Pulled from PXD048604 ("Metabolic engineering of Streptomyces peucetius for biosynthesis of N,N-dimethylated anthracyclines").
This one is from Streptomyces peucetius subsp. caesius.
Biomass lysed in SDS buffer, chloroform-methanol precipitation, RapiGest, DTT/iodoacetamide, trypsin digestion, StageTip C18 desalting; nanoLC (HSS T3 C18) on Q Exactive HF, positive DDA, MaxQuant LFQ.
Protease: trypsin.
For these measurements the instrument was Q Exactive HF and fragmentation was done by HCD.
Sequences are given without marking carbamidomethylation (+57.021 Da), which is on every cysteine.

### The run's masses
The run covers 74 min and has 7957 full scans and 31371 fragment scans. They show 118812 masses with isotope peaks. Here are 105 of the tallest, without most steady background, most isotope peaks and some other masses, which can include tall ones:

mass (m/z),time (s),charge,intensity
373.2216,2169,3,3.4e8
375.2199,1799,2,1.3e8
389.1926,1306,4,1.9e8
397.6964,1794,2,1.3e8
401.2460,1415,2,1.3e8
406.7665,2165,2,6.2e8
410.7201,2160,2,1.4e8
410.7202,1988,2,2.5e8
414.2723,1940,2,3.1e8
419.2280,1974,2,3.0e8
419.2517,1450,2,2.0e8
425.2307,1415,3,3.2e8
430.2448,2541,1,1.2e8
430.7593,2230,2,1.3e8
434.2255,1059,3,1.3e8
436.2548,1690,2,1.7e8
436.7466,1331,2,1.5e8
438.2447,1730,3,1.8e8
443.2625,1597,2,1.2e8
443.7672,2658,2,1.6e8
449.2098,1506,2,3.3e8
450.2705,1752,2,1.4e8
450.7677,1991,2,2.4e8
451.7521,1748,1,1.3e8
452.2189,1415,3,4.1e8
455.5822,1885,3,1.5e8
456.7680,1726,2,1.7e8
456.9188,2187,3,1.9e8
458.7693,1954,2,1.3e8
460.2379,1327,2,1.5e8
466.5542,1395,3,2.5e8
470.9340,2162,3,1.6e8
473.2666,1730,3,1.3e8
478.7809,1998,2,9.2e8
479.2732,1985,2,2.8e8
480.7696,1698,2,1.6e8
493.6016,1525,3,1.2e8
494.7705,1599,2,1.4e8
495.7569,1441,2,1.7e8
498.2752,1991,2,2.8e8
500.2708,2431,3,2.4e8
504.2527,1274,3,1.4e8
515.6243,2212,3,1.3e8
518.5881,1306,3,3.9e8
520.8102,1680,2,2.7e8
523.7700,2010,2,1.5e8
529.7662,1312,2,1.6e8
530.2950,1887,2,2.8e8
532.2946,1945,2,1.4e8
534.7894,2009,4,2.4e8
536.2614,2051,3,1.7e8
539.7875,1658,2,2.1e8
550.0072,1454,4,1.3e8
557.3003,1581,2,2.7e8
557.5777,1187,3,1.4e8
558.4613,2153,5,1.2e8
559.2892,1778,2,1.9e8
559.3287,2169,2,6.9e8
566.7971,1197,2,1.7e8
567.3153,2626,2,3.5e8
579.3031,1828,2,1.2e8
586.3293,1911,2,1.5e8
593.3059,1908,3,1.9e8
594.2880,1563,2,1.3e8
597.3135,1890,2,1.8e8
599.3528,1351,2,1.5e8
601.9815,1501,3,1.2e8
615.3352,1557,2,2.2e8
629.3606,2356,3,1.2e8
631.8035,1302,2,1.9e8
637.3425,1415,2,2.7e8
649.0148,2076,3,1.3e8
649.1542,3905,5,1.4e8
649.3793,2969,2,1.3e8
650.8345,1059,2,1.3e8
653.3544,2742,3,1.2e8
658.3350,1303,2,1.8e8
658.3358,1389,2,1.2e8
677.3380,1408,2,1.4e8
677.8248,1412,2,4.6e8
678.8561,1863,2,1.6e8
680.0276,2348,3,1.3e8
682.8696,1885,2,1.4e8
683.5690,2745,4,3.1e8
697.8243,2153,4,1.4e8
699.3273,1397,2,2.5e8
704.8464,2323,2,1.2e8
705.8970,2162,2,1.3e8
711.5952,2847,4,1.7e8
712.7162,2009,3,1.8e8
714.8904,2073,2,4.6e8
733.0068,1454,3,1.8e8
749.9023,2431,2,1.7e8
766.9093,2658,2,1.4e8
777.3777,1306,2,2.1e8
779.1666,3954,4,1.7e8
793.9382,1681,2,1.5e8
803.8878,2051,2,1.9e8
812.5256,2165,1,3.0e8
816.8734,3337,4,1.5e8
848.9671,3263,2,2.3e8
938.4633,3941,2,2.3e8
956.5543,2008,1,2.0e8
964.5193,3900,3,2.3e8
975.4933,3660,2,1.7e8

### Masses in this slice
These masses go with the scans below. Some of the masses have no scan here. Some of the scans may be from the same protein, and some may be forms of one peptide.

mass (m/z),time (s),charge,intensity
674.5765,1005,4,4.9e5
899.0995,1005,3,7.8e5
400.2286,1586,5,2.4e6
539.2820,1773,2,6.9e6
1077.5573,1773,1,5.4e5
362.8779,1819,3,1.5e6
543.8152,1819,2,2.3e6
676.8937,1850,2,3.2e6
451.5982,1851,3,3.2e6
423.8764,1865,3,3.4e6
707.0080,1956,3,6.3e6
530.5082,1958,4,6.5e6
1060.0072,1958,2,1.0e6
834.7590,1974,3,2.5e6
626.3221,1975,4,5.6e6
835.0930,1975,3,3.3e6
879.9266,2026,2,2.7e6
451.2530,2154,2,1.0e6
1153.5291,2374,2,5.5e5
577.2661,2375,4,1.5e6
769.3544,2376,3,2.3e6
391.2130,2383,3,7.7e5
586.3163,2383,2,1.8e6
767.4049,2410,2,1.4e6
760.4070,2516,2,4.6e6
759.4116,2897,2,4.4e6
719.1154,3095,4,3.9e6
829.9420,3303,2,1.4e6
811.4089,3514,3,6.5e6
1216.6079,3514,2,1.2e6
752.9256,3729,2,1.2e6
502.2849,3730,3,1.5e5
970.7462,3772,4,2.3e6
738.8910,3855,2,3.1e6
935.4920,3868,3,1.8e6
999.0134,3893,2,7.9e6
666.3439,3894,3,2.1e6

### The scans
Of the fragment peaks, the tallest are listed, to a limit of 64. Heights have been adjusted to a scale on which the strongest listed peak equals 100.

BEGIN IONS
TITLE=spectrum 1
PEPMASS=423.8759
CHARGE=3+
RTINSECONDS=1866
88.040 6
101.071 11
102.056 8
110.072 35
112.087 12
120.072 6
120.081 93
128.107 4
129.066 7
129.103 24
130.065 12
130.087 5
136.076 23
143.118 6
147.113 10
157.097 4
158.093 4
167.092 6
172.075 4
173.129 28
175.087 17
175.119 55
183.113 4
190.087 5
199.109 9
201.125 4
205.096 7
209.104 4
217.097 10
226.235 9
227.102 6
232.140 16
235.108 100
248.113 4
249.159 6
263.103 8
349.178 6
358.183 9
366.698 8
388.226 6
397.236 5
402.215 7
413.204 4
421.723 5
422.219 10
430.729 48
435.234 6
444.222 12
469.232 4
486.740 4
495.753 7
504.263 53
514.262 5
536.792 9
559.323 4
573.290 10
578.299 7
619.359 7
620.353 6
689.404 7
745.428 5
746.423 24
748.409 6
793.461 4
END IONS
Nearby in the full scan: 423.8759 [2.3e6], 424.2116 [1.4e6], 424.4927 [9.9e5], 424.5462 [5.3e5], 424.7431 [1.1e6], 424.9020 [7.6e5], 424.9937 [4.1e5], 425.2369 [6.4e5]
Ranked matches:
#1 DFFGAHTYRR: 75%
Source protein: 6-phosphogluconate dehydrogenase, decarboxylating (gndA, A0ABY6IFW0), if the peptide is right
Fragment ions:
mz,ion
175.12,y1
366.70,y5^2
402.22,y6^2
430.73,y7^2
504.26,y8^2
263.10,b2
158.09,y1-17
578.30,y4-17
358.18,y5-17^2
421.72,y7-18^2
422.22,y7-17^2
495.75,y8-17^2
88.04,a1
235.11,a2
101.07,internal-GA-28
129.07,internal-GA
205.10,internal-FG
209.10,internal-AH
110.07,immonium H
112.09,immonium R-17
120.08,immonium F
136.08,immonium Y

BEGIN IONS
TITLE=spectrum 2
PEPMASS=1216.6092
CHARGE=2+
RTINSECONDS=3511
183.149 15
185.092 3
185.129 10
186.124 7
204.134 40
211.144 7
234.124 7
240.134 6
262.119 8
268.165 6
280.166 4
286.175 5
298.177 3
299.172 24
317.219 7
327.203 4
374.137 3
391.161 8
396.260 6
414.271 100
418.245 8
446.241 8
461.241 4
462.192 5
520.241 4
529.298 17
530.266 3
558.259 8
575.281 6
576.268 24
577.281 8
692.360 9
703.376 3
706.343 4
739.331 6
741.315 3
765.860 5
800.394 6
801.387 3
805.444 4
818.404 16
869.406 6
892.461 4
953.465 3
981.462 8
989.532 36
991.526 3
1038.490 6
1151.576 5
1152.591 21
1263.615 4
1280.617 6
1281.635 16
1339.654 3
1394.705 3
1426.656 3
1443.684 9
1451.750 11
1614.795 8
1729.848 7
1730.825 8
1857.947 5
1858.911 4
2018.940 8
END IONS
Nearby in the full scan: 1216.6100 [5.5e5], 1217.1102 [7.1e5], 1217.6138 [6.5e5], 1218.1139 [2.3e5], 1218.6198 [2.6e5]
Ranked matches:
#1 ALNFEKDYGIEYPSLYDPIGK: 70%
#2 AINFEKDYGIEYPSLYDPIGK: 25%
Leucine and isoleucine cannot be told apart here.
Source protein: TlpA family protein disulfide reductase (OGH68_21000, A0ABY6ICW1)
Fragment ions, taking the likeliest candidate:
mz,ion
204.13,y2
317.22,y3
414.27,y4
529.30,y5
692.36,y6
805.44,y7
989.53,y9
1152.59,y10
1281.64,y11
1394.71,y12
1451.75,y13
1614.80,y14
1729.85,y15
1857.95,y16
185.13,b2
299.17,b3
446.24,b4
575.28,b5
703.38,b6
818.40,b7
981.46,b8
1038.49,b9
1151.58,b10
1280.62,b11
1443.68,b12
2018.94,b17
186.12,y2-18
396.26,y4-18
1263.62,y11-18
558.26,b5-17
800.39,b7-18
801.39,b7-17
1426.66,b12-17
418.25,a4
183.15,internal-PI-28
185.09,internal-PS
211.14,internal-PI
234.12,internal-NF-28
262.12,internal-NF
268.17,internal-PIG
280.17,internal-PSL-18
298.18,internal-PSL
391.16,internal-NFE
461.24,internal-YPSL
520.24,internal-FEKD
576.27,internal-PSLYD

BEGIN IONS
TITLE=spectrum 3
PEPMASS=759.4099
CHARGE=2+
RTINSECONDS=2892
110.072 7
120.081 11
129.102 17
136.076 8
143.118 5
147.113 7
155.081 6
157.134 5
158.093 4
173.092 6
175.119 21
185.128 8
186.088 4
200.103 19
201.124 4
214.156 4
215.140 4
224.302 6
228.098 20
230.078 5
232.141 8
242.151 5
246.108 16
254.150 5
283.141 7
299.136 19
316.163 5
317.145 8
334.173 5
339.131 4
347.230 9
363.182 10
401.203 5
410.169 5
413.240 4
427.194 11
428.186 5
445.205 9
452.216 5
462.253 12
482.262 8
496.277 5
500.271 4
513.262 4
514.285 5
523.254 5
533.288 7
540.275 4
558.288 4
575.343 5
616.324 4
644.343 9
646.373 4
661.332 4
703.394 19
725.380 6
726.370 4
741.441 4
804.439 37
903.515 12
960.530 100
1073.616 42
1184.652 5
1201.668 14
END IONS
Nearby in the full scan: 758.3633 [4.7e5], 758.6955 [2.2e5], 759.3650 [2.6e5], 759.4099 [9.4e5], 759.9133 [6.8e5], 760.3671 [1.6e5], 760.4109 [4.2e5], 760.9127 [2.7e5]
Ranked matches:
#1 SGTAQIGVTGLAVMGR: 99%
Source protein: 6-phosphogluconate dehydrogenase, decarboxylating (gndA, A0ABY6IFW0)
Fragment ions:
mz,ion
175.12,y1
232.14,y2
363.18,y3
462.25,y4
533.29,y5
646.37,y6
703.39,y7
804.44,y8
903.52,y9
960.53,y10
1073.62,y11
1201.67,y12
246.11,b3
317.15,b4
445.21,b5
558.29,b6
158.09,y1-17
1184.65,y12-17
228.10,b3-18
299.14,b4-18
427.19,b5-18
540.28,b6-18
155.08,internal-TA-18
157.13,internal-LA-28
173.09,internal-TA
185.13,internal-LA
200.10,internal-AQ
201.12,internal-VT
214.16,internal-QI-28
242.15,internal-QI

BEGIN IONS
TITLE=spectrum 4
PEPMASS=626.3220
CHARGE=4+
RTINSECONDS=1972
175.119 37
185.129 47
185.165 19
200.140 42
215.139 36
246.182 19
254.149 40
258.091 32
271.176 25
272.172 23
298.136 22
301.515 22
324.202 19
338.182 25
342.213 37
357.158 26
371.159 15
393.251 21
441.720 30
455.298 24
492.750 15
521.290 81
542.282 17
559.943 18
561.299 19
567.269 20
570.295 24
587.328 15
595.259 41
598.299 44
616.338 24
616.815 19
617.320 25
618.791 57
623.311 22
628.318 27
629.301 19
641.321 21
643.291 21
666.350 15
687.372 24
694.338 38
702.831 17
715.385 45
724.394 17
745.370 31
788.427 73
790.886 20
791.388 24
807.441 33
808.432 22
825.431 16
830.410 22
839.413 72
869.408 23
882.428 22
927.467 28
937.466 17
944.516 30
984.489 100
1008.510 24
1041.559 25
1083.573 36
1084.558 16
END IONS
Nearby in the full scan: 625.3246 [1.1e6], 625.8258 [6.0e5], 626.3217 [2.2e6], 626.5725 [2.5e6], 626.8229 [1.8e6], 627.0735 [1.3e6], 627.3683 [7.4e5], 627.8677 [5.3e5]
Ranked matches:
#1 IAAKAPDGTPCVTHVGPDGAGHFVK: 99%
Source protein: 6-phosphogluconate dehydrogenase, decarboxylating (gndA, A0ABY6IFW0)
Fragment ions:
mz,ion
246.18,y2
393.25,y3
587.33,y5
715.39,y7
830.41,y8
927.47,y9
984.49,y10
492.75,y10^2
1083.57,y11
542.28,y11^2
790.89,y15^2
839.41,y16^2
559.94,y16^3
185.13,b2
455.30,b5
724.39,b8
570.30,y5-17
807.44,b9-18
808.43,b9-17
254.15,internal-VGP
271.18,internal-AAK
338.18,internal-VTH
342.21,internal-AAKA
357.16,internal-PCV
371.16,internal-PDGT
694.34,internal-PCVTHV
791.39,y15^2+i

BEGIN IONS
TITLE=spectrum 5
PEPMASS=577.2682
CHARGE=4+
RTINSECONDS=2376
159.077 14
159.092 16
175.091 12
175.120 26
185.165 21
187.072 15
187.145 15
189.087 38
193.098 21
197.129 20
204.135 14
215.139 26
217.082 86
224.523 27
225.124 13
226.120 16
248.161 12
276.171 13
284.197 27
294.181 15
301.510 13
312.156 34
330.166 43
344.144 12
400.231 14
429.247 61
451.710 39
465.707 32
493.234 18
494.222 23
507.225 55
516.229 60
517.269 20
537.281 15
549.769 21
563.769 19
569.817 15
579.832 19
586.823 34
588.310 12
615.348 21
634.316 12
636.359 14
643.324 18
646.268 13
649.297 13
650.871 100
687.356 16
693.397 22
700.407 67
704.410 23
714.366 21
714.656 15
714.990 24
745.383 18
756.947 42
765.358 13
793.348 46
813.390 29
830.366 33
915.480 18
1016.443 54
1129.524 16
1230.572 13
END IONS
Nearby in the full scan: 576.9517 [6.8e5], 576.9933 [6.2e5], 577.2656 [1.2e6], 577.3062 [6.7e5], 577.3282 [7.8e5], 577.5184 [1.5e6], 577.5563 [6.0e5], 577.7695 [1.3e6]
Ranked matches:
#1 TDREGSFHTLWGGDRTEVDAG: 90%
Source protein: 6-phosphogluconate dehydrogenase, decarboxylating (gndA, A0ABY6IFW0)
Fragment ions:
mz,ion
217.08,b2
793.35,b7
465.71,b8^2
516.23,b9^2
649.30,b17^3
507.23,b9-18^2
563.77,b10-18^2
189.09,a2
312.16,internal-TEV-18
330.17,internal-TEV
344.14,internal-EVD
159.09,immonium W

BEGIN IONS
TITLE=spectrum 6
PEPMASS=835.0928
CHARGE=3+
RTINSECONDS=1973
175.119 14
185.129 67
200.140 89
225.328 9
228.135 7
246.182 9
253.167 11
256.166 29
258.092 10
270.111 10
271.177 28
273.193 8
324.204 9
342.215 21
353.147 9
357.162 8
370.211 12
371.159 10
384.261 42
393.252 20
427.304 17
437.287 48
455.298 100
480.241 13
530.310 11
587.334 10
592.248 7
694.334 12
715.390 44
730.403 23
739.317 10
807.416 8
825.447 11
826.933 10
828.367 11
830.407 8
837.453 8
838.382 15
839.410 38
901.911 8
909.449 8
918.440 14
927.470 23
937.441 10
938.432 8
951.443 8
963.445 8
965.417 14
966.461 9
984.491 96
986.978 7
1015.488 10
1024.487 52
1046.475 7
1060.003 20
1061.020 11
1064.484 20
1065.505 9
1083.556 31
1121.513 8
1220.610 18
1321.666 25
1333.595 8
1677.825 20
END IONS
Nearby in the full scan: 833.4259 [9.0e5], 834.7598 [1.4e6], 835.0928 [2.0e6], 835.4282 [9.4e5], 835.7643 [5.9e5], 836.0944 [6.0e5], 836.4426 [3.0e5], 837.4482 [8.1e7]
Ranked matches:
#1 IAAKAPDGTPCVTHVGPDGAGHFVK with an M+1 precursor: 99%
Source protein: 6-phosphogluconate dehydrogenase, decarboxylating (gndA, A0ABY6IFW0)
Fragment ions:
mz,ion
246.18,y2
393.25,y3
530.31,y4
587.33,y5
715.39,y7
830.41,y8
927.47,y9
984.49,y10
1083.56,y11
1220.61,y12
1321.67,y13
1677.83,y16
839.41,y16^2
918.44,y18^2
1024.49,y20^2
1060.00,y21^2
185.13,b2
256.17,b3
384.26,b4
455.30,b5
825.45,b9
986.98,b21^2
909.45,y9-18
1015.49,y20-18^2
437.29,b5-18
1065.51,b11-17
427.30,a5
200.14,internal-AK
258.09,internal-PC
270.11,internal-PDG
271.18,internal-AAK
342.22,internal-AAKA
357.16,internal-PCV
371.16,internal-PDGT
694.33,internal-PCVTHV

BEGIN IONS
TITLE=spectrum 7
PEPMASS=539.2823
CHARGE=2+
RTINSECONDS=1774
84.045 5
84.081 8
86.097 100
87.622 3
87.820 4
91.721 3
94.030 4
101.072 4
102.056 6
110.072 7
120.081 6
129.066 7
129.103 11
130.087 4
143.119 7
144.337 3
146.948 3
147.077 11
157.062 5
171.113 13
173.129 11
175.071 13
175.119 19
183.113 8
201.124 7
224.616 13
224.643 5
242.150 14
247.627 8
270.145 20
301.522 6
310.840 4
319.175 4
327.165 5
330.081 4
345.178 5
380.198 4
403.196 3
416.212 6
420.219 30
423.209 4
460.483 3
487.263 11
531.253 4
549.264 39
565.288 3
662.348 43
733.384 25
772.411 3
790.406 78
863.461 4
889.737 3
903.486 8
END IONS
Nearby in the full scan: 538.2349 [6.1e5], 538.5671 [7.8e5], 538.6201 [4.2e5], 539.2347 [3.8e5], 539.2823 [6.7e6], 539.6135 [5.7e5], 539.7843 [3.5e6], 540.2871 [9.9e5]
Ranked matches:
#1 SSLGALETGSR: 99%
Fragment ions:
mz,ion
175.12,y1
319.18,y3
420.22,y4
549.26,y5
662.35,y6
733.38,y7
790.41,y8
903.49,y9
175.07,b2
345.18,b4
416.21,b5
403.20,y4-17
531.25,y5-18
157.06,b2-18
270.15,b3-18
327.17,b4-18
147.08,a2
101.07,internal-GA-28
129.07,internal-GA
143.12,internal-LG-28
171.11,internal-LG
173.13,internal-SL-28
183.11,internal-SL-18
201.12,internal-SL
242.15,internal-LGA
84.05,immonium E-18
86.10,immonium L/I
102.06,immonium E

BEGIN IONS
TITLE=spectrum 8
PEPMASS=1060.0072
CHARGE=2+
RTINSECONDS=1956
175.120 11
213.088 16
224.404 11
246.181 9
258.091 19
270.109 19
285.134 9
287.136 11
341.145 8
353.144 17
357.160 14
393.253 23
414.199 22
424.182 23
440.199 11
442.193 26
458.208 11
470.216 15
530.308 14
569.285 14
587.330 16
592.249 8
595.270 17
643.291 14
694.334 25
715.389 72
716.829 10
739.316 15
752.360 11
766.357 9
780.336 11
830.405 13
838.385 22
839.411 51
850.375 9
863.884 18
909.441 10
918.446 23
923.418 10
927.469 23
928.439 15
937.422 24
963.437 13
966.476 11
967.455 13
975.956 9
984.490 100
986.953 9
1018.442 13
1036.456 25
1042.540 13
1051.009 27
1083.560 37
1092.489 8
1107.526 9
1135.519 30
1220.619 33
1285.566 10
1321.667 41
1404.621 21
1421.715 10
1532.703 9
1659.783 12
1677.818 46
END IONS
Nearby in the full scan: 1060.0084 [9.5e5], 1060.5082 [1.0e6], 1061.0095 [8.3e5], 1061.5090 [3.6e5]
Relative to scan 4, the neutral mass is about 383.26 Da lighter. The peaks in common include that scan's y2, y3, y5, y7, y9, y10, y11 and y16^2. Moved by the same mass: that scan's b8 to 341.15 (b4 here).
Ranked matches:
#1 APDGTPCVTHVGPDGAGHFVK: 99%
Source protein: 6-phosphogluconate dehydrogenase, decarboxylating (gndA, A0ABY6IFW0)
Fragment ions:
mz,ion
246.18,y2
393.25,y3
530.31,y4
587.33,y5
715.39,y7
927.47,y9
984.49,y10
1083.56,y11
1220.62,y12
1321.67,y13
1677.82,y16
839.41,y16^2
918.45,y18^2
975.96,y19^2
341.15,b4
442.19,b5
1036.46,b10
1135.52,b11
1404.62,b14
863.88,b18^2
937.42,b19^2
986.95,b20^2
966.48,y10-18
967.46,y10-17
424.18,b5-18
780.34,b8-18
1018.44,b10-18
414.20,a5
1107.53,a11
1051.01,prec-18^2
213.09,internal-PD
258.09,internal-PC
270.11,internal-PDG
285.13,internal-HF
357.16,internal-PCV
458.21,internal-TPCV
595.27,internal-PCVTH
694.33,internal-PCVTHV

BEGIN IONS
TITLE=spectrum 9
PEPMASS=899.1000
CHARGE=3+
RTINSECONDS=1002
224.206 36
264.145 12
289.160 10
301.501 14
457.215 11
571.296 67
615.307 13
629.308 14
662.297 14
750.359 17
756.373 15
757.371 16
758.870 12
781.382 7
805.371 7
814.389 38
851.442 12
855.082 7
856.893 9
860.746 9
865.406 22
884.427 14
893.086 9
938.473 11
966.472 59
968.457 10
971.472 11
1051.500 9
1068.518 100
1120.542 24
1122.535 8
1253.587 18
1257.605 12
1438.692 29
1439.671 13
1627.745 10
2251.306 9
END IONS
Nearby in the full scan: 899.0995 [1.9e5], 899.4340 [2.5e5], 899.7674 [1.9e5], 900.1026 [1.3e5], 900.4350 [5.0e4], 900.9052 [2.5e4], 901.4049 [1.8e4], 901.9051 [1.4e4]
Ranked matches:
#1 DGAGRPVQGQPGHGQGQPSQGQPGQGGR: 90%
Fragment ions:
mz,ion
289.16,y3
571.30,y6
756.37,y8
884.43,y9
971.47,y10
1068.52,y11
1253.59,y13
1438.69,y15
865.41,y18^2
457.22,b5
781.38,b8
966.47,b10
1120.54,b12
1257.61,b13
629.31,b13^2
750.36,b16^2
1627.75,b17
814.39,b17^2
1051.50,y11-17
856.89,y18-17^2
805.37,b17-18^2
938.47,a10
893.09,prec-18^3

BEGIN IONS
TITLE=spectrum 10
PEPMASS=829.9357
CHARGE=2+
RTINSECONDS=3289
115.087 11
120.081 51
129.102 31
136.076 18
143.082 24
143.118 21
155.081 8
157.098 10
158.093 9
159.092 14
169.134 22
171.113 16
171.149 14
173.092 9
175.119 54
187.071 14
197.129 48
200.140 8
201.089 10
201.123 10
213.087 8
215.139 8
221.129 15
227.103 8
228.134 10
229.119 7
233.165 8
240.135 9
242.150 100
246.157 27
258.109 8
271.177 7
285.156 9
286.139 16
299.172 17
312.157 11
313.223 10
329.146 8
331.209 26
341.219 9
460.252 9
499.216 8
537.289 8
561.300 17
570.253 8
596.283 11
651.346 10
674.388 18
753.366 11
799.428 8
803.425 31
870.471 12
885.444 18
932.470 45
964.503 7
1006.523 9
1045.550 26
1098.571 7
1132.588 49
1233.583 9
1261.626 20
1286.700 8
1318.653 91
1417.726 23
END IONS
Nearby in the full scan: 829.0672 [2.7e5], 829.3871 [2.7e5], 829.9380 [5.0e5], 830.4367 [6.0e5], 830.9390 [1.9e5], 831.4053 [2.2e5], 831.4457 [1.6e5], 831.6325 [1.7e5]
Ranked matches:
#1 AAVVGESLEELTEGVR: 99%
Fragment ions:
mz,ion
175.12,y1
331.21,y3
460.25,y4
561.30,y5
674.39,y6
803.43,y7
932.47,y8
1045.55,y9
1132.59,y10
1261.63,y11
1318.65,y12
1417.73,y13
143.08,b2
242.15,b3
341.22,b4
1098.57,b11
158.09,y1-17
115.09,a2
313.22,a4
129.10,internal-VG-28
143.12,internal-AV-28
157.10,internal-VG
171.11,internal-AV
187.07,internal-GE
197.13,internal-LT-18
201.12,internal-SL
215.14,internal-LT
286.14,internal-VGE

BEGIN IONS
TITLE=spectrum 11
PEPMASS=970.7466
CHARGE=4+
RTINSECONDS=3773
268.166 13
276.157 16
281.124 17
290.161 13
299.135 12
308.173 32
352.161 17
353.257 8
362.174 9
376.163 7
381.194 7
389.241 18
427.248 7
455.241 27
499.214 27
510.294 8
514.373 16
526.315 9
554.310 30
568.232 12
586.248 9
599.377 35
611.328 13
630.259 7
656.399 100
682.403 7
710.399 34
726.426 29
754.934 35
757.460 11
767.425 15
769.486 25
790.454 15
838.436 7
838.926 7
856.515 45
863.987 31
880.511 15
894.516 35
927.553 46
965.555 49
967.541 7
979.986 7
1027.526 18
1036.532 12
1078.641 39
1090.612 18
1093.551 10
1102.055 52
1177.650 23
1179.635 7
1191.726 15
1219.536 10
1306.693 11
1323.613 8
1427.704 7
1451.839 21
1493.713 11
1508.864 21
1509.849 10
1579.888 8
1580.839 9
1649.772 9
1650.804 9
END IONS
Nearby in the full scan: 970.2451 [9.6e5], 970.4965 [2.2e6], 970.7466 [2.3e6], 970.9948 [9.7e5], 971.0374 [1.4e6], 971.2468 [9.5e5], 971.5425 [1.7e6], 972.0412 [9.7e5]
Ranked matches:
#1 GIHFVGVGISGGEEGALHGPSIMPGGSAESYASLGPLLEK with an M+2 precursor: 99%
Source protein: 6-phosphogluconate dehydrogenase, decarboxylating (gndA, A0ABY6IFW0)
Fragment ions:
mz,ion
276.16,y2
389.24,y3
599.38,y5
656.40,y6
769.49,y7
856.52,y8
927.55,y9
1090.61,y10
1177.65,y11
1306.69,y12
838.44,y17^2
1427.70,y29^2
308.17,b3
455.24,b4
554.31,b5
611.33,b6
710.40,b7
767.43,b8
880.51,b9
967.54,b10
979.99,b21^2
1036.53,b22^2
1102.06,b23^2
290.16,b3-18
1027.53,b22-18^2
427.25,a4
526.32,a5
682.40,a7
268.17,internal-LGP
299.14,internal-PGGS
499.21,internal-PGGSAE

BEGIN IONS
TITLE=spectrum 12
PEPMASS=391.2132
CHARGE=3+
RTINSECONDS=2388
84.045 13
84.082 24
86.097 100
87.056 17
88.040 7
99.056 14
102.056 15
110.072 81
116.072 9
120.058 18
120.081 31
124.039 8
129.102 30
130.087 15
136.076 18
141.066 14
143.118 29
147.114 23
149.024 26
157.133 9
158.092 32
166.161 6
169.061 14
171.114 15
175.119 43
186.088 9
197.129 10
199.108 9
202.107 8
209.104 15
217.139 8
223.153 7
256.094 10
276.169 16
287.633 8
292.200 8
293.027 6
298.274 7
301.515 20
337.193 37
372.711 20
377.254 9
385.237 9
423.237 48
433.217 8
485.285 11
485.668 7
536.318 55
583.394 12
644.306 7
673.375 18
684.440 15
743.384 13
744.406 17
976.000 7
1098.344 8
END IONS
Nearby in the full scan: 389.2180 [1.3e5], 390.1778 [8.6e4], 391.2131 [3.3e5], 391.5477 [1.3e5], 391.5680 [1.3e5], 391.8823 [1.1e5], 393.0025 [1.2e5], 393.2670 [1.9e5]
Ranked matches:
#1 NAELAHIFTR: 99%
Fragment ions:
mz,ion
175.12,y1
276.17,y2
423.24,y3
536.32,y4
673.38,y5
337.19,y5^2
744.41,y6
372.71,y6^2
186.09,b2
169.06,b2-17
87.06,a1
158.09,a2
209.10,internal-AH
84.05,immonium E-18
86.10,immonium L/I
102.06,immonium E
110.07,immonium H
120.08,immonium F

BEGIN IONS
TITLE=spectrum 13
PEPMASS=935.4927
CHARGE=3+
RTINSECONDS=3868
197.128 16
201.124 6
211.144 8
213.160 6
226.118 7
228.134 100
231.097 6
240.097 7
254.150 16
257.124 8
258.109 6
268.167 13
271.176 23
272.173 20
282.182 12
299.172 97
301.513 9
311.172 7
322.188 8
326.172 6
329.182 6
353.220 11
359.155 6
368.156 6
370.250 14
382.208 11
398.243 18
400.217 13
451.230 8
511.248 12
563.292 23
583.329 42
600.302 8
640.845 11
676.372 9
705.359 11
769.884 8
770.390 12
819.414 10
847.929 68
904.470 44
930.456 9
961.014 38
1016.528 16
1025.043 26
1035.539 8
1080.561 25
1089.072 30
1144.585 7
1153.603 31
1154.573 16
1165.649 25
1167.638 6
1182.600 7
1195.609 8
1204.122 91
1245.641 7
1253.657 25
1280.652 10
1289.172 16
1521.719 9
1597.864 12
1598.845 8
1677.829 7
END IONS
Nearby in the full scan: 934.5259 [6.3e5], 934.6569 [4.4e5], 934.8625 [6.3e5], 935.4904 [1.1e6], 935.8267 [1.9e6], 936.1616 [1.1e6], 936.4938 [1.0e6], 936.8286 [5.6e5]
Ranked matches:
#1 GAVAVTEQQLLGVEEDLGYRLPGAYR: 99%
Fragment ions:
mz,ion
563.29,y5
676.37,y6
1165.65,y10
583.33,y10^2
640.85,y11^2
705.36,y12^2
769.88,y13^2
819.41,y14^2
847.93,y15^2
904.47,y16^2
961.01,y17^2
1025.04,y18^2
1089.07,y19^2
1153.60,y20^2
1204.12,y21^2
1253.66,y22^2
1289.17,y23^2
228.13,b3
299.17,b4
398.24,b5
1167.64,b12
1035.54,y9-17
1521.72,y13-17
1677.83,y15-17
1016.53,y18-17^2
1080.56,y19-17^2
1144.59,y20-18^2
1195.61,y21-17^2
271.18,a4
201.12,internal-VT
211.14,internal-LP
226.12,internal-PGA
231.10,internal-TE
240.10,internal-EQ-18
257.12,internal-QQ
258.11,internal-EQ
268.17,internal-LPG
359.16,internal-TEQ
770.39,y13^2+i

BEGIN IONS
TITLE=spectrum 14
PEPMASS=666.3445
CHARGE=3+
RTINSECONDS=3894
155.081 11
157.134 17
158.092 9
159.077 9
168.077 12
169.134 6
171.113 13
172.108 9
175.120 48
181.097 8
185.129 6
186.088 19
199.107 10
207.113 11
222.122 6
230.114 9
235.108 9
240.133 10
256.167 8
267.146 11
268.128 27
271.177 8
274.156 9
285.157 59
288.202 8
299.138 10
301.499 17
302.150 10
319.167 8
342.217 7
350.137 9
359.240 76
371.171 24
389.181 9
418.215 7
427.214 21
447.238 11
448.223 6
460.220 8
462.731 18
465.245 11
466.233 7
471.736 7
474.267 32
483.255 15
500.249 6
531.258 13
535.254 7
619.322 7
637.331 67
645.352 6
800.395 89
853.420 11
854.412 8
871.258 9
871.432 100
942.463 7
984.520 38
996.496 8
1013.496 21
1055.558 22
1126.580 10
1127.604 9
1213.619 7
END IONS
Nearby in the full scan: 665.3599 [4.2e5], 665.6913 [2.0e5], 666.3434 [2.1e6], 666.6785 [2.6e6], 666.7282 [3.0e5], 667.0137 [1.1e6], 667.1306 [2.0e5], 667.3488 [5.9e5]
Ranked matches:
#1 QGVPTPGFSAALAYYDALR: 99%
Source protein: 6-phosphogluconate dehydrogenase, decarboxylating (gndA, A0ABY6IFW0)
Fragment ions:
mz,ion
175.12,y1
288.20,y2
359.24,y3
474.27,y4
319.17,y5^2
800.40,y6
984.52,y8
1055.56,y9
1213.62,y11
186.09,b2
285.16,b3
483.26,b5
637.33,b7
871.43,b9
942.46,b10
1013.50,b11
1126.58,b12
271.18,y2-17
342.22,y3-17
427.21,y7-18^2
168.08,b2-18
267.15,b3-18
268.13,b3-17
465.25,b5-18
466.23,b5-17
619.32,b7-18
853.42,b9-18
854.41,b9-17
996.50,b11-17
158.09,a2
155.08,internal-PG
157.13,internal-AL-28
159.08,internal-SA
171.11,internal-PT-28
181.10,internal-PT-18
185.13,internal-AL
199.11,internal-PT
207.11,internal-FS-28
230.11,internal-SAA
235.11,internal-FS
256.17,internal-AAL
302.15,internal-PGF
350.14,internal-YDA
389.18,internal-PGFS
460.22,internal-PGFSA
500.25,internal-PTPGF
531.26,internal-PGFSAA

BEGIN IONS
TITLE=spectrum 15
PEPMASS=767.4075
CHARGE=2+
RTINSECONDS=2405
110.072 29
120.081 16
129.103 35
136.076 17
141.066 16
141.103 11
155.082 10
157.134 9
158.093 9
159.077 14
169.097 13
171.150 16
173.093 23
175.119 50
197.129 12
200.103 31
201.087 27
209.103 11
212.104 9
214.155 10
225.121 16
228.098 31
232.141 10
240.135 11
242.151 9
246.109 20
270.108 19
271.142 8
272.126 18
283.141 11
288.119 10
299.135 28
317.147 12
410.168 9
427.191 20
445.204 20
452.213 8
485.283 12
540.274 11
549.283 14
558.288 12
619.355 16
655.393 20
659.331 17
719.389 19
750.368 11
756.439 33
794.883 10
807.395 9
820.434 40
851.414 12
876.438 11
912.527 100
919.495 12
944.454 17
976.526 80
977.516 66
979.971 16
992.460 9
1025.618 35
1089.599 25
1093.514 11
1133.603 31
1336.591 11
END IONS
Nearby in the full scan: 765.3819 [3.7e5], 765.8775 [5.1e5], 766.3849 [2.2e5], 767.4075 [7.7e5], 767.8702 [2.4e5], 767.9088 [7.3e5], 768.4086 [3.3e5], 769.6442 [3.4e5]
Relative to scan 3, this peptide measures about 16.00 Da heavier. The peaks in common include that scan's b3, b4, b5, b6, y1 and y2. Moved by the same mass: that scan's y5 to 549.28, y7 to 719.39, y8 to 820.43, y10 to 976.53, y11 to 1089.60.
Ranked matches:
#1 SGTAQIGVTGLAVM[+15.9949]GR: 99%
Source protein: 6-phosphogluconate dehydrogenase, decarboxylating (gndA, A0ABY6IFW0)
Fragment ions:
mz,ion
175.12,y1
232.14,y2
549.28,y5
719.39,y7
820.43,y8
976.53,y10
1089.60,y11
246.11,b3
317.15,b4
445.20,b5
558.29,b6
158.09,y1-17
485.28,y5-64
655.39,y7-64
756.44,y8-64
912.53,y10-64
1025.62,y11-64
228.10,b3-18
299.14,b4-18
427.19,b5-18
540.27,b6-18
242.15,internal-GLA

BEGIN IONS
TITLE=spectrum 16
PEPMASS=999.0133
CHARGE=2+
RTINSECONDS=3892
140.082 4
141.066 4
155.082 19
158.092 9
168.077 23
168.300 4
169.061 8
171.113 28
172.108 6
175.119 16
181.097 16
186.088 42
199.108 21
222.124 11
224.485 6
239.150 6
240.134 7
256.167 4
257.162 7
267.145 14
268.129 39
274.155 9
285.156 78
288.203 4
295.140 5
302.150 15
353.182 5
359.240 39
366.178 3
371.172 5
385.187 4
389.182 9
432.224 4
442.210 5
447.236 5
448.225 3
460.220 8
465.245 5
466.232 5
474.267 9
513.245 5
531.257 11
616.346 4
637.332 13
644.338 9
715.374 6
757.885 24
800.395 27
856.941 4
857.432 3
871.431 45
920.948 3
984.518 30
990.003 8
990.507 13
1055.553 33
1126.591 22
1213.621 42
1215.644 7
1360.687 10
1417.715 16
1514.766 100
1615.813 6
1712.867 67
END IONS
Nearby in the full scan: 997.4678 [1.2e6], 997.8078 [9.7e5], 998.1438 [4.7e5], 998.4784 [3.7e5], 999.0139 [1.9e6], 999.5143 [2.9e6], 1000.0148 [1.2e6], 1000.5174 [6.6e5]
The same neutral mass as scan 14, in a different charge state and at about the same time. The peaks in common include that scan's y1, y2, y3, y4, y6, y8, y9 and y11.
Ranked matches:
#1 QGVPTPGFSAALAYYDALR: 99%
Source protein: 6-phosphogluconate dehydrogenase, decarboxylating (gndA, A0ABY6IFW0)
Fragment ions:
mz,ion
175.12,y1
288.20,y2
359.24,y3
474.27,y4
800.40,y6
984.52,y8
1055.55,y9
1213.62,y11
1417.72,y13
1514.77,y14
757.89,y14^2
1615.81,y15
1712.87,y16
856.94,y16^2
186.09,b2
285.16,b3
637.33,b7
871.43,b9
1126.59,b12
1360.69,b14
168.08,b2-18
169.06,b2-17
267.15,b3-18
268.13,b3-17
465.25,b5-18
466.23,b5-17
158.09,a2
257.16,a3
990.00,prec-18^2
990.51,prec-17^2
155.08,internal-PG
171.11,internal-PT-28
181.10,internal-PT-18
199.11,internal-PT
256.17,internal-AAL
302.15,internal-PGF
353.18,internal-PTPG
389.18,internal-PGFS
460.22,internal-PGFSA
531.26,internal-PGFSAA

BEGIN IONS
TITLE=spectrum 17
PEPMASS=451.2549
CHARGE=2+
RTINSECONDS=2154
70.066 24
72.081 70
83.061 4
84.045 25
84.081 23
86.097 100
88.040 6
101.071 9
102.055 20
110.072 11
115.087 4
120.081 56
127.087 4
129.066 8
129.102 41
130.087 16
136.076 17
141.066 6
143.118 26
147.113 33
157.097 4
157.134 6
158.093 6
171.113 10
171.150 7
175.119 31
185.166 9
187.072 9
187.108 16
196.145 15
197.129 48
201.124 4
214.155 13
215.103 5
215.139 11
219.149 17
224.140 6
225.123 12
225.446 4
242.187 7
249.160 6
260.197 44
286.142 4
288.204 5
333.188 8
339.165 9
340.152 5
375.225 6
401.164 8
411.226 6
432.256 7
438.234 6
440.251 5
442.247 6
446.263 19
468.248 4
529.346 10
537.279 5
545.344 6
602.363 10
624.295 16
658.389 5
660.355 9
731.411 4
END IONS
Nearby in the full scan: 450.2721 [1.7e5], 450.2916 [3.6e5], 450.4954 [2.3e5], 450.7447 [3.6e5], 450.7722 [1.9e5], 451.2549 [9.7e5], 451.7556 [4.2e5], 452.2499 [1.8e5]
Ranked matches:
#1 QLDVADLK: 99%
Source protein: TlpA family protein disulfide reductase (OGH68_21000, A0ABY6ICW1)
Fragment ions:
mz,ion
147.11,y1
260.20,y2
375.23,y3
446.26,y4
660.36,y6
129.10,y1-18
130.09,y1-17
242.19,y2-18
224.14,b2-18
225.12,b2-17
339.17,b3-18
340.15,b3-17
438.23,b4-18
624.30,b6-18
101.07,a1
214.16,a2
442.25,prec-18^2
286.14,internal-DVA
401.16,internal-DVAD
72.08,immonium V
84.05,immonium Q-17
84.08,immonium K-17
86.10,immonium L/I
88.04,immonium D

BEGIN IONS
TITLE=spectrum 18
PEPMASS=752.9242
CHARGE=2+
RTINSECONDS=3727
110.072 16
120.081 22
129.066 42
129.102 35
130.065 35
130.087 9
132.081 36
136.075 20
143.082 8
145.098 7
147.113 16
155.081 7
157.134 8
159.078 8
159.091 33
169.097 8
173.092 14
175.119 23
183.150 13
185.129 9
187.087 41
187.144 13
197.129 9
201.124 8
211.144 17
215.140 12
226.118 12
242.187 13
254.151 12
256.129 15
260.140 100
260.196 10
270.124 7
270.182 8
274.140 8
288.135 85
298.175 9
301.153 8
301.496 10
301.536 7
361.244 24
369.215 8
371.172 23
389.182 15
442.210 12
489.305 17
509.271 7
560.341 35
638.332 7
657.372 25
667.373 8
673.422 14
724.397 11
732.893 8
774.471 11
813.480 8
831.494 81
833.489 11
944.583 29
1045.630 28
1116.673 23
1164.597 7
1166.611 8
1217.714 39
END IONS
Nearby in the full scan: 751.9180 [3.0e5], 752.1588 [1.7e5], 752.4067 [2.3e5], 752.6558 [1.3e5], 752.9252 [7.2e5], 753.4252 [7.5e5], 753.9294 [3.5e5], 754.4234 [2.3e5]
Ranked matches:
#1 TWTATLGTIAQTLK: 99%
Fragment ions:
mz,ion
147.11,y1
260.20,y2
361.24,y3
489.31,y4
560.34,y5
673.42,y6
774.47,y7
831.49,y8
944.58,y9
1045.63,y10
1116.67,y11
1217.71,y12
288.14,b2
389.18,b3
129.10,y1-18
130.09,y1-17
242.19,y2-18
813.48,y8-18
270.12,b2-18
371.17,b3-18
442.21,b4-18
260.14,a2
145.10,internal-TA-28
155.08,internal-TA-18
157.13,internal-IA-28
159.08,internal-GT
173.09,internal-TA
185.13,internal-IA
187.14,internal-TL-28
197.13,internal-TL-18
215.14,internal-TL
256.13,internal-TAT-18
274.14,internal-TAT
301.15,internal-AQT
159.09,immonium W

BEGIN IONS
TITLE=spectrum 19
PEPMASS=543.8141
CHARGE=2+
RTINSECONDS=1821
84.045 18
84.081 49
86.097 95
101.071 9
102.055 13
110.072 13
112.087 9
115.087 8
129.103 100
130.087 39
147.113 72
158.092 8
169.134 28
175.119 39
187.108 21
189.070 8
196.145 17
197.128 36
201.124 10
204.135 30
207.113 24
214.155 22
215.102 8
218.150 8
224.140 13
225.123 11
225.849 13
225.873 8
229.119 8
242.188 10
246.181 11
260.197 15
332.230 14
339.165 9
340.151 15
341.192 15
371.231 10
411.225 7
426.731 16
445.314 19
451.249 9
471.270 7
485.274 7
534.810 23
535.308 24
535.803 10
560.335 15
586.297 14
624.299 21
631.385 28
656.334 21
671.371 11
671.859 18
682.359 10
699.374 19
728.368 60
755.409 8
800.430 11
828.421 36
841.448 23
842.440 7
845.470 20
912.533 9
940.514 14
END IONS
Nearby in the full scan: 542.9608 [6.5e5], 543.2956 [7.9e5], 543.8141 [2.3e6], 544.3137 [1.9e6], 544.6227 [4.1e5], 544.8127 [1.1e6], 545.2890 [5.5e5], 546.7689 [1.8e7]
Relative to scan 17, the neutral mass is about 185.12 Da heavier. Shared peaks include scan 17's y1. Moved by the same mass: that scan's y2 to 445.31 (y4 here), y3 to 560.34 (y5 here), y4 to 631.39 (y6 here), y6 to 845.47 (y8 here).
Ranked matches:
#1 QLDVADLKGK: 99%
Source protein: TlpA family protein disulfide reductase (OGH68_21000, A0ABY6ICW1)
Fragment ions:
mz,ion
147.11,y1
204.14,y2
332.23,y3
445.31,y4
560.34,y5
631.39,y6
845.47,y8
940.51,b9
129.10,y1-18
130.09,y1-17
187.11,y2-17
471.27,y9-17^2
224.14,b2-18
225.12,b2-17
339.17,b3-18
340.15,b3-17
624.30,b6-18
101.07,a1
214.16,a2
534.81,prec-18^2
84.05,immonium Q-17
84.08,immonium K-17
86.10,immonium L/I
535.31,prec-18^2+i

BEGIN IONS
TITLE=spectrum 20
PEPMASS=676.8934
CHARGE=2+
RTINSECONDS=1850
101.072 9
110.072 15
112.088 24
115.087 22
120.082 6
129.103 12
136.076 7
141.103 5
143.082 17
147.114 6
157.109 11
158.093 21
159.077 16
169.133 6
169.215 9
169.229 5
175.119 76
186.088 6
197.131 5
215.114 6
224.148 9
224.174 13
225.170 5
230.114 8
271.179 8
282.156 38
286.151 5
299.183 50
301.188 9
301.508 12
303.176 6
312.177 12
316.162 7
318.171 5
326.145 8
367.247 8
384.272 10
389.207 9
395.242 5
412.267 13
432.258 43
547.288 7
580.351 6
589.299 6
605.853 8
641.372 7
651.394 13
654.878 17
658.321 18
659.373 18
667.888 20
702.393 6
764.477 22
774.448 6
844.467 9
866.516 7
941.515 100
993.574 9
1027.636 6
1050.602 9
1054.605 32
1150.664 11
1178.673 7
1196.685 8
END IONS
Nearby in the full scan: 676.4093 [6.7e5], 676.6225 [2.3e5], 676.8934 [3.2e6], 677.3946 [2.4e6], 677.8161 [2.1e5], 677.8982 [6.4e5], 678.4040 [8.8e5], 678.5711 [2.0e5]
Ranked matches:
#1 AARLPAALTQGQR: 99%
Source protein: 6-phosphogluconate dehydrogenase, decarboxylating (gndA, A0ABY6IFW0)
Fragment ions:
mz,ion
175.12,y1
303.18,y2
589.30,y5
702.39,y6
844.47,y8
941.52,y9
1054.61,y10
605.85,y11^2
641.37,y12^2
143.08,b2
299.18,b3
412.27,b4
580.35,b6
651.39,b7
764.48,b8
993.57,b10
1050.60,b11
1178.67,b12
157.11,y1-18
158.09,y1-17
286.15,y2-17
282.16,b3-17
395.24,b4-17
115.09,a2
384.27,a4
1150.66,a12
667.89,prec-18^2
186.09,internal-QG
230.11,internal-TQ
367.25,internal-RLP
101.07,immonium Q
112.09,immonium R-17

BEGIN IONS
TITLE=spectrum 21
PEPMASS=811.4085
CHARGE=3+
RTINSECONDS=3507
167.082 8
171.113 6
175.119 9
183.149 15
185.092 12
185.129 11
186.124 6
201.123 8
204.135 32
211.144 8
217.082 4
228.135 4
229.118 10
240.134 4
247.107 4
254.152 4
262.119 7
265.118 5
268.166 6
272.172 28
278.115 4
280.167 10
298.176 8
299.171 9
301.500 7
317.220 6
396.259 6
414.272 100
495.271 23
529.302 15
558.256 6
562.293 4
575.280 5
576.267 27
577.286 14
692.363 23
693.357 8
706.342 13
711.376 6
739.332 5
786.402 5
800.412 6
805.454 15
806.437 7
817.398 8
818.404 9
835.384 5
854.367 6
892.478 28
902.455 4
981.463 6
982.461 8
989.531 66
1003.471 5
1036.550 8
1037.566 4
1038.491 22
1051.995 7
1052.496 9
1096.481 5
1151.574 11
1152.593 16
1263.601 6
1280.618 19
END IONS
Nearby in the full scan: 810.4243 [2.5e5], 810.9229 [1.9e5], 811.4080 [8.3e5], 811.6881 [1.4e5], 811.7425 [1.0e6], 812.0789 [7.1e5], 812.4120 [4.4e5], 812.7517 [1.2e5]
Ranked matches:
#1 ALNFEKDYGIEYPSLYDPIGK: 70%
#2 AINFEKDYGIEYPSLYDPIGK: 25%
Leucine and isoleucine cannot be told apart here.
Source protein: TlpA family protein disulfide reductase (OGH68_21000, A0ABY6ICW1)
Fragment ions, taking the likeliest candidate:
mz,ion
204.14,y2
317.22,y3
414.27,y4
529.30,y5
692.36,y6
805.45,y7
892.48,y8
989.53,y9
495.27,y9^2
1152.59,y10
185.13,b2
299.17,b3
575.28,b5
818.40,b7
981.46,b8
1038.49,b9
1151.57,b10
1280.62,b11
186.12,y2-18
396.26,y4-18
558.26,b5-17
1263.60,b11-17
167.08,internal-PS-18
171.11,internal-GI
183.15,internal-PI-28
185.09,internal-PS
201.12,internal-SL
211.14,internal-PI
228.14,internal-LN
262.12,internal-NF
268.17,internal-PIG
280.17,internal-PSL-18
298.18,internal-PSL
576.27,internal-PSLYD

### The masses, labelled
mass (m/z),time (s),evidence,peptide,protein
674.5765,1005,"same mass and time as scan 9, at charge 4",DGAGRPVQGQPGHGQGQPSQGQPGQGGR,-
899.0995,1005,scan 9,DGAGRPVQGQPGHGQGQPSQGQPGQGGR,-
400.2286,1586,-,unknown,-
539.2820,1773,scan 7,SSLGALETGSR,-
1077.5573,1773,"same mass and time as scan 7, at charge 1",SSLGALETGSR,-
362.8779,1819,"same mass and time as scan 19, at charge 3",QLDVADLKGK,TlpA family protein disulfide reductase (A0ABY6ICW1)
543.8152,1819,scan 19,QLDVADLKGK,TlpA family protein disulfide reductase (A0ABY6ICW1)
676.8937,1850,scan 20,AARLPAALTQGQR,gndA
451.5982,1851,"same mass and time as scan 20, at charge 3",AARLPAALTQGQR,gndA
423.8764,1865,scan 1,DFFGAHTYRR (uncertain),"gndA, if the peptide is right"
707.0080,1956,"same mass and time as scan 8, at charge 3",APDGTPCVTHVGPDGAGHFVK,gndA
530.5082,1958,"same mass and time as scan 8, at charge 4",APDGTPCVTHVGPDGAGHFVK,gndA
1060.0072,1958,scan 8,APDGTPCVTHVGPDGAGHFVK,gndA
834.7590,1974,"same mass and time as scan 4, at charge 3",IAAKAPDGTPCVTHVGPDGAGHFVK,gndA
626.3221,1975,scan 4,IAAKAPDGTPCVTHVGPDGAGHFVK,gndA
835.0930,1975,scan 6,IAAKAPDGTPCVTHVGPDGAGHFVK with an M+1 precursor,gndA
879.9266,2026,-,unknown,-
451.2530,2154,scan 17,QLDVADLK,TlpA family protein disulfide reductase (A0ABY6ICW1)
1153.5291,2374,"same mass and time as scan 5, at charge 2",TDREGSFHTLWGGDRTEVDAG,gndA
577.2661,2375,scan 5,TDREGSFHTLWGGDRTEVDAG,gndA
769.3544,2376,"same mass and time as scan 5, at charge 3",TDREGSFHTLWGGDRTEVDAG,gndA
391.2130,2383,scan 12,NAELAHIFTR,-
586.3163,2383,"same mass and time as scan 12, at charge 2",NAELAHIFTR,-
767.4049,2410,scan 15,SGTAQIGVTGLAVM[+15.9949]GR,gndA
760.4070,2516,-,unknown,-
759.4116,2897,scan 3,SGTAQIGVTGLAVMGR,gndA
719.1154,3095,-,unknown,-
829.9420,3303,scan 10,AAVVGESLEELTEGVR,-
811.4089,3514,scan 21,ALNFEKDYGIEYPSLYDPIGK (I or L uncertain),TlpA family protein disulfide reductase (A0ABY6ICW1)
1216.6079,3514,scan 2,ALNFEKDYGIEYPSLYDPIGK (I or L uncertain),TlpA family protein disulfide reductase (A0ABY6ICW1)
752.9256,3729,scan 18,TWTATLGTIAQTLK,-
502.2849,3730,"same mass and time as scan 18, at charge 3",TWTATLGTIAQTLK,-
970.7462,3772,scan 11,GIHFVGVGISGGEEGALHGPSIMPGGSAESYASLGPLLEK with an M+2 precursor,gndA
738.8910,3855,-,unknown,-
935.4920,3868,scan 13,GAVAVTEQQLLGVEEDLGYRLPGAYR,-
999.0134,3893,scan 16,QGVPTPGFSAALAYYDALR,gndA
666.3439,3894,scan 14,QGVPTPGFSAALAYYDALR,gndA

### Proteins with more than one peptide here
- Scans 2, 17, 19 and 21: 3 peptides of TlpA family protein disulfide reductase (OGH68_21000, A0ABY6ICW1). These scans cover residues 70-79 and 127-147 of its 199 residues.
- Scans 3, 4, 5, 6, 8, 11, 14, 15, 16 and 20: 7 peptides of 6-phosphogluconate dehydrogenase, decarboxylating (gndA, A0ABY6IFW0). These scans cover residues 2-17, 121-185, 418-449 and 460-480 of its 480 residues. Scan 1 may belong here too.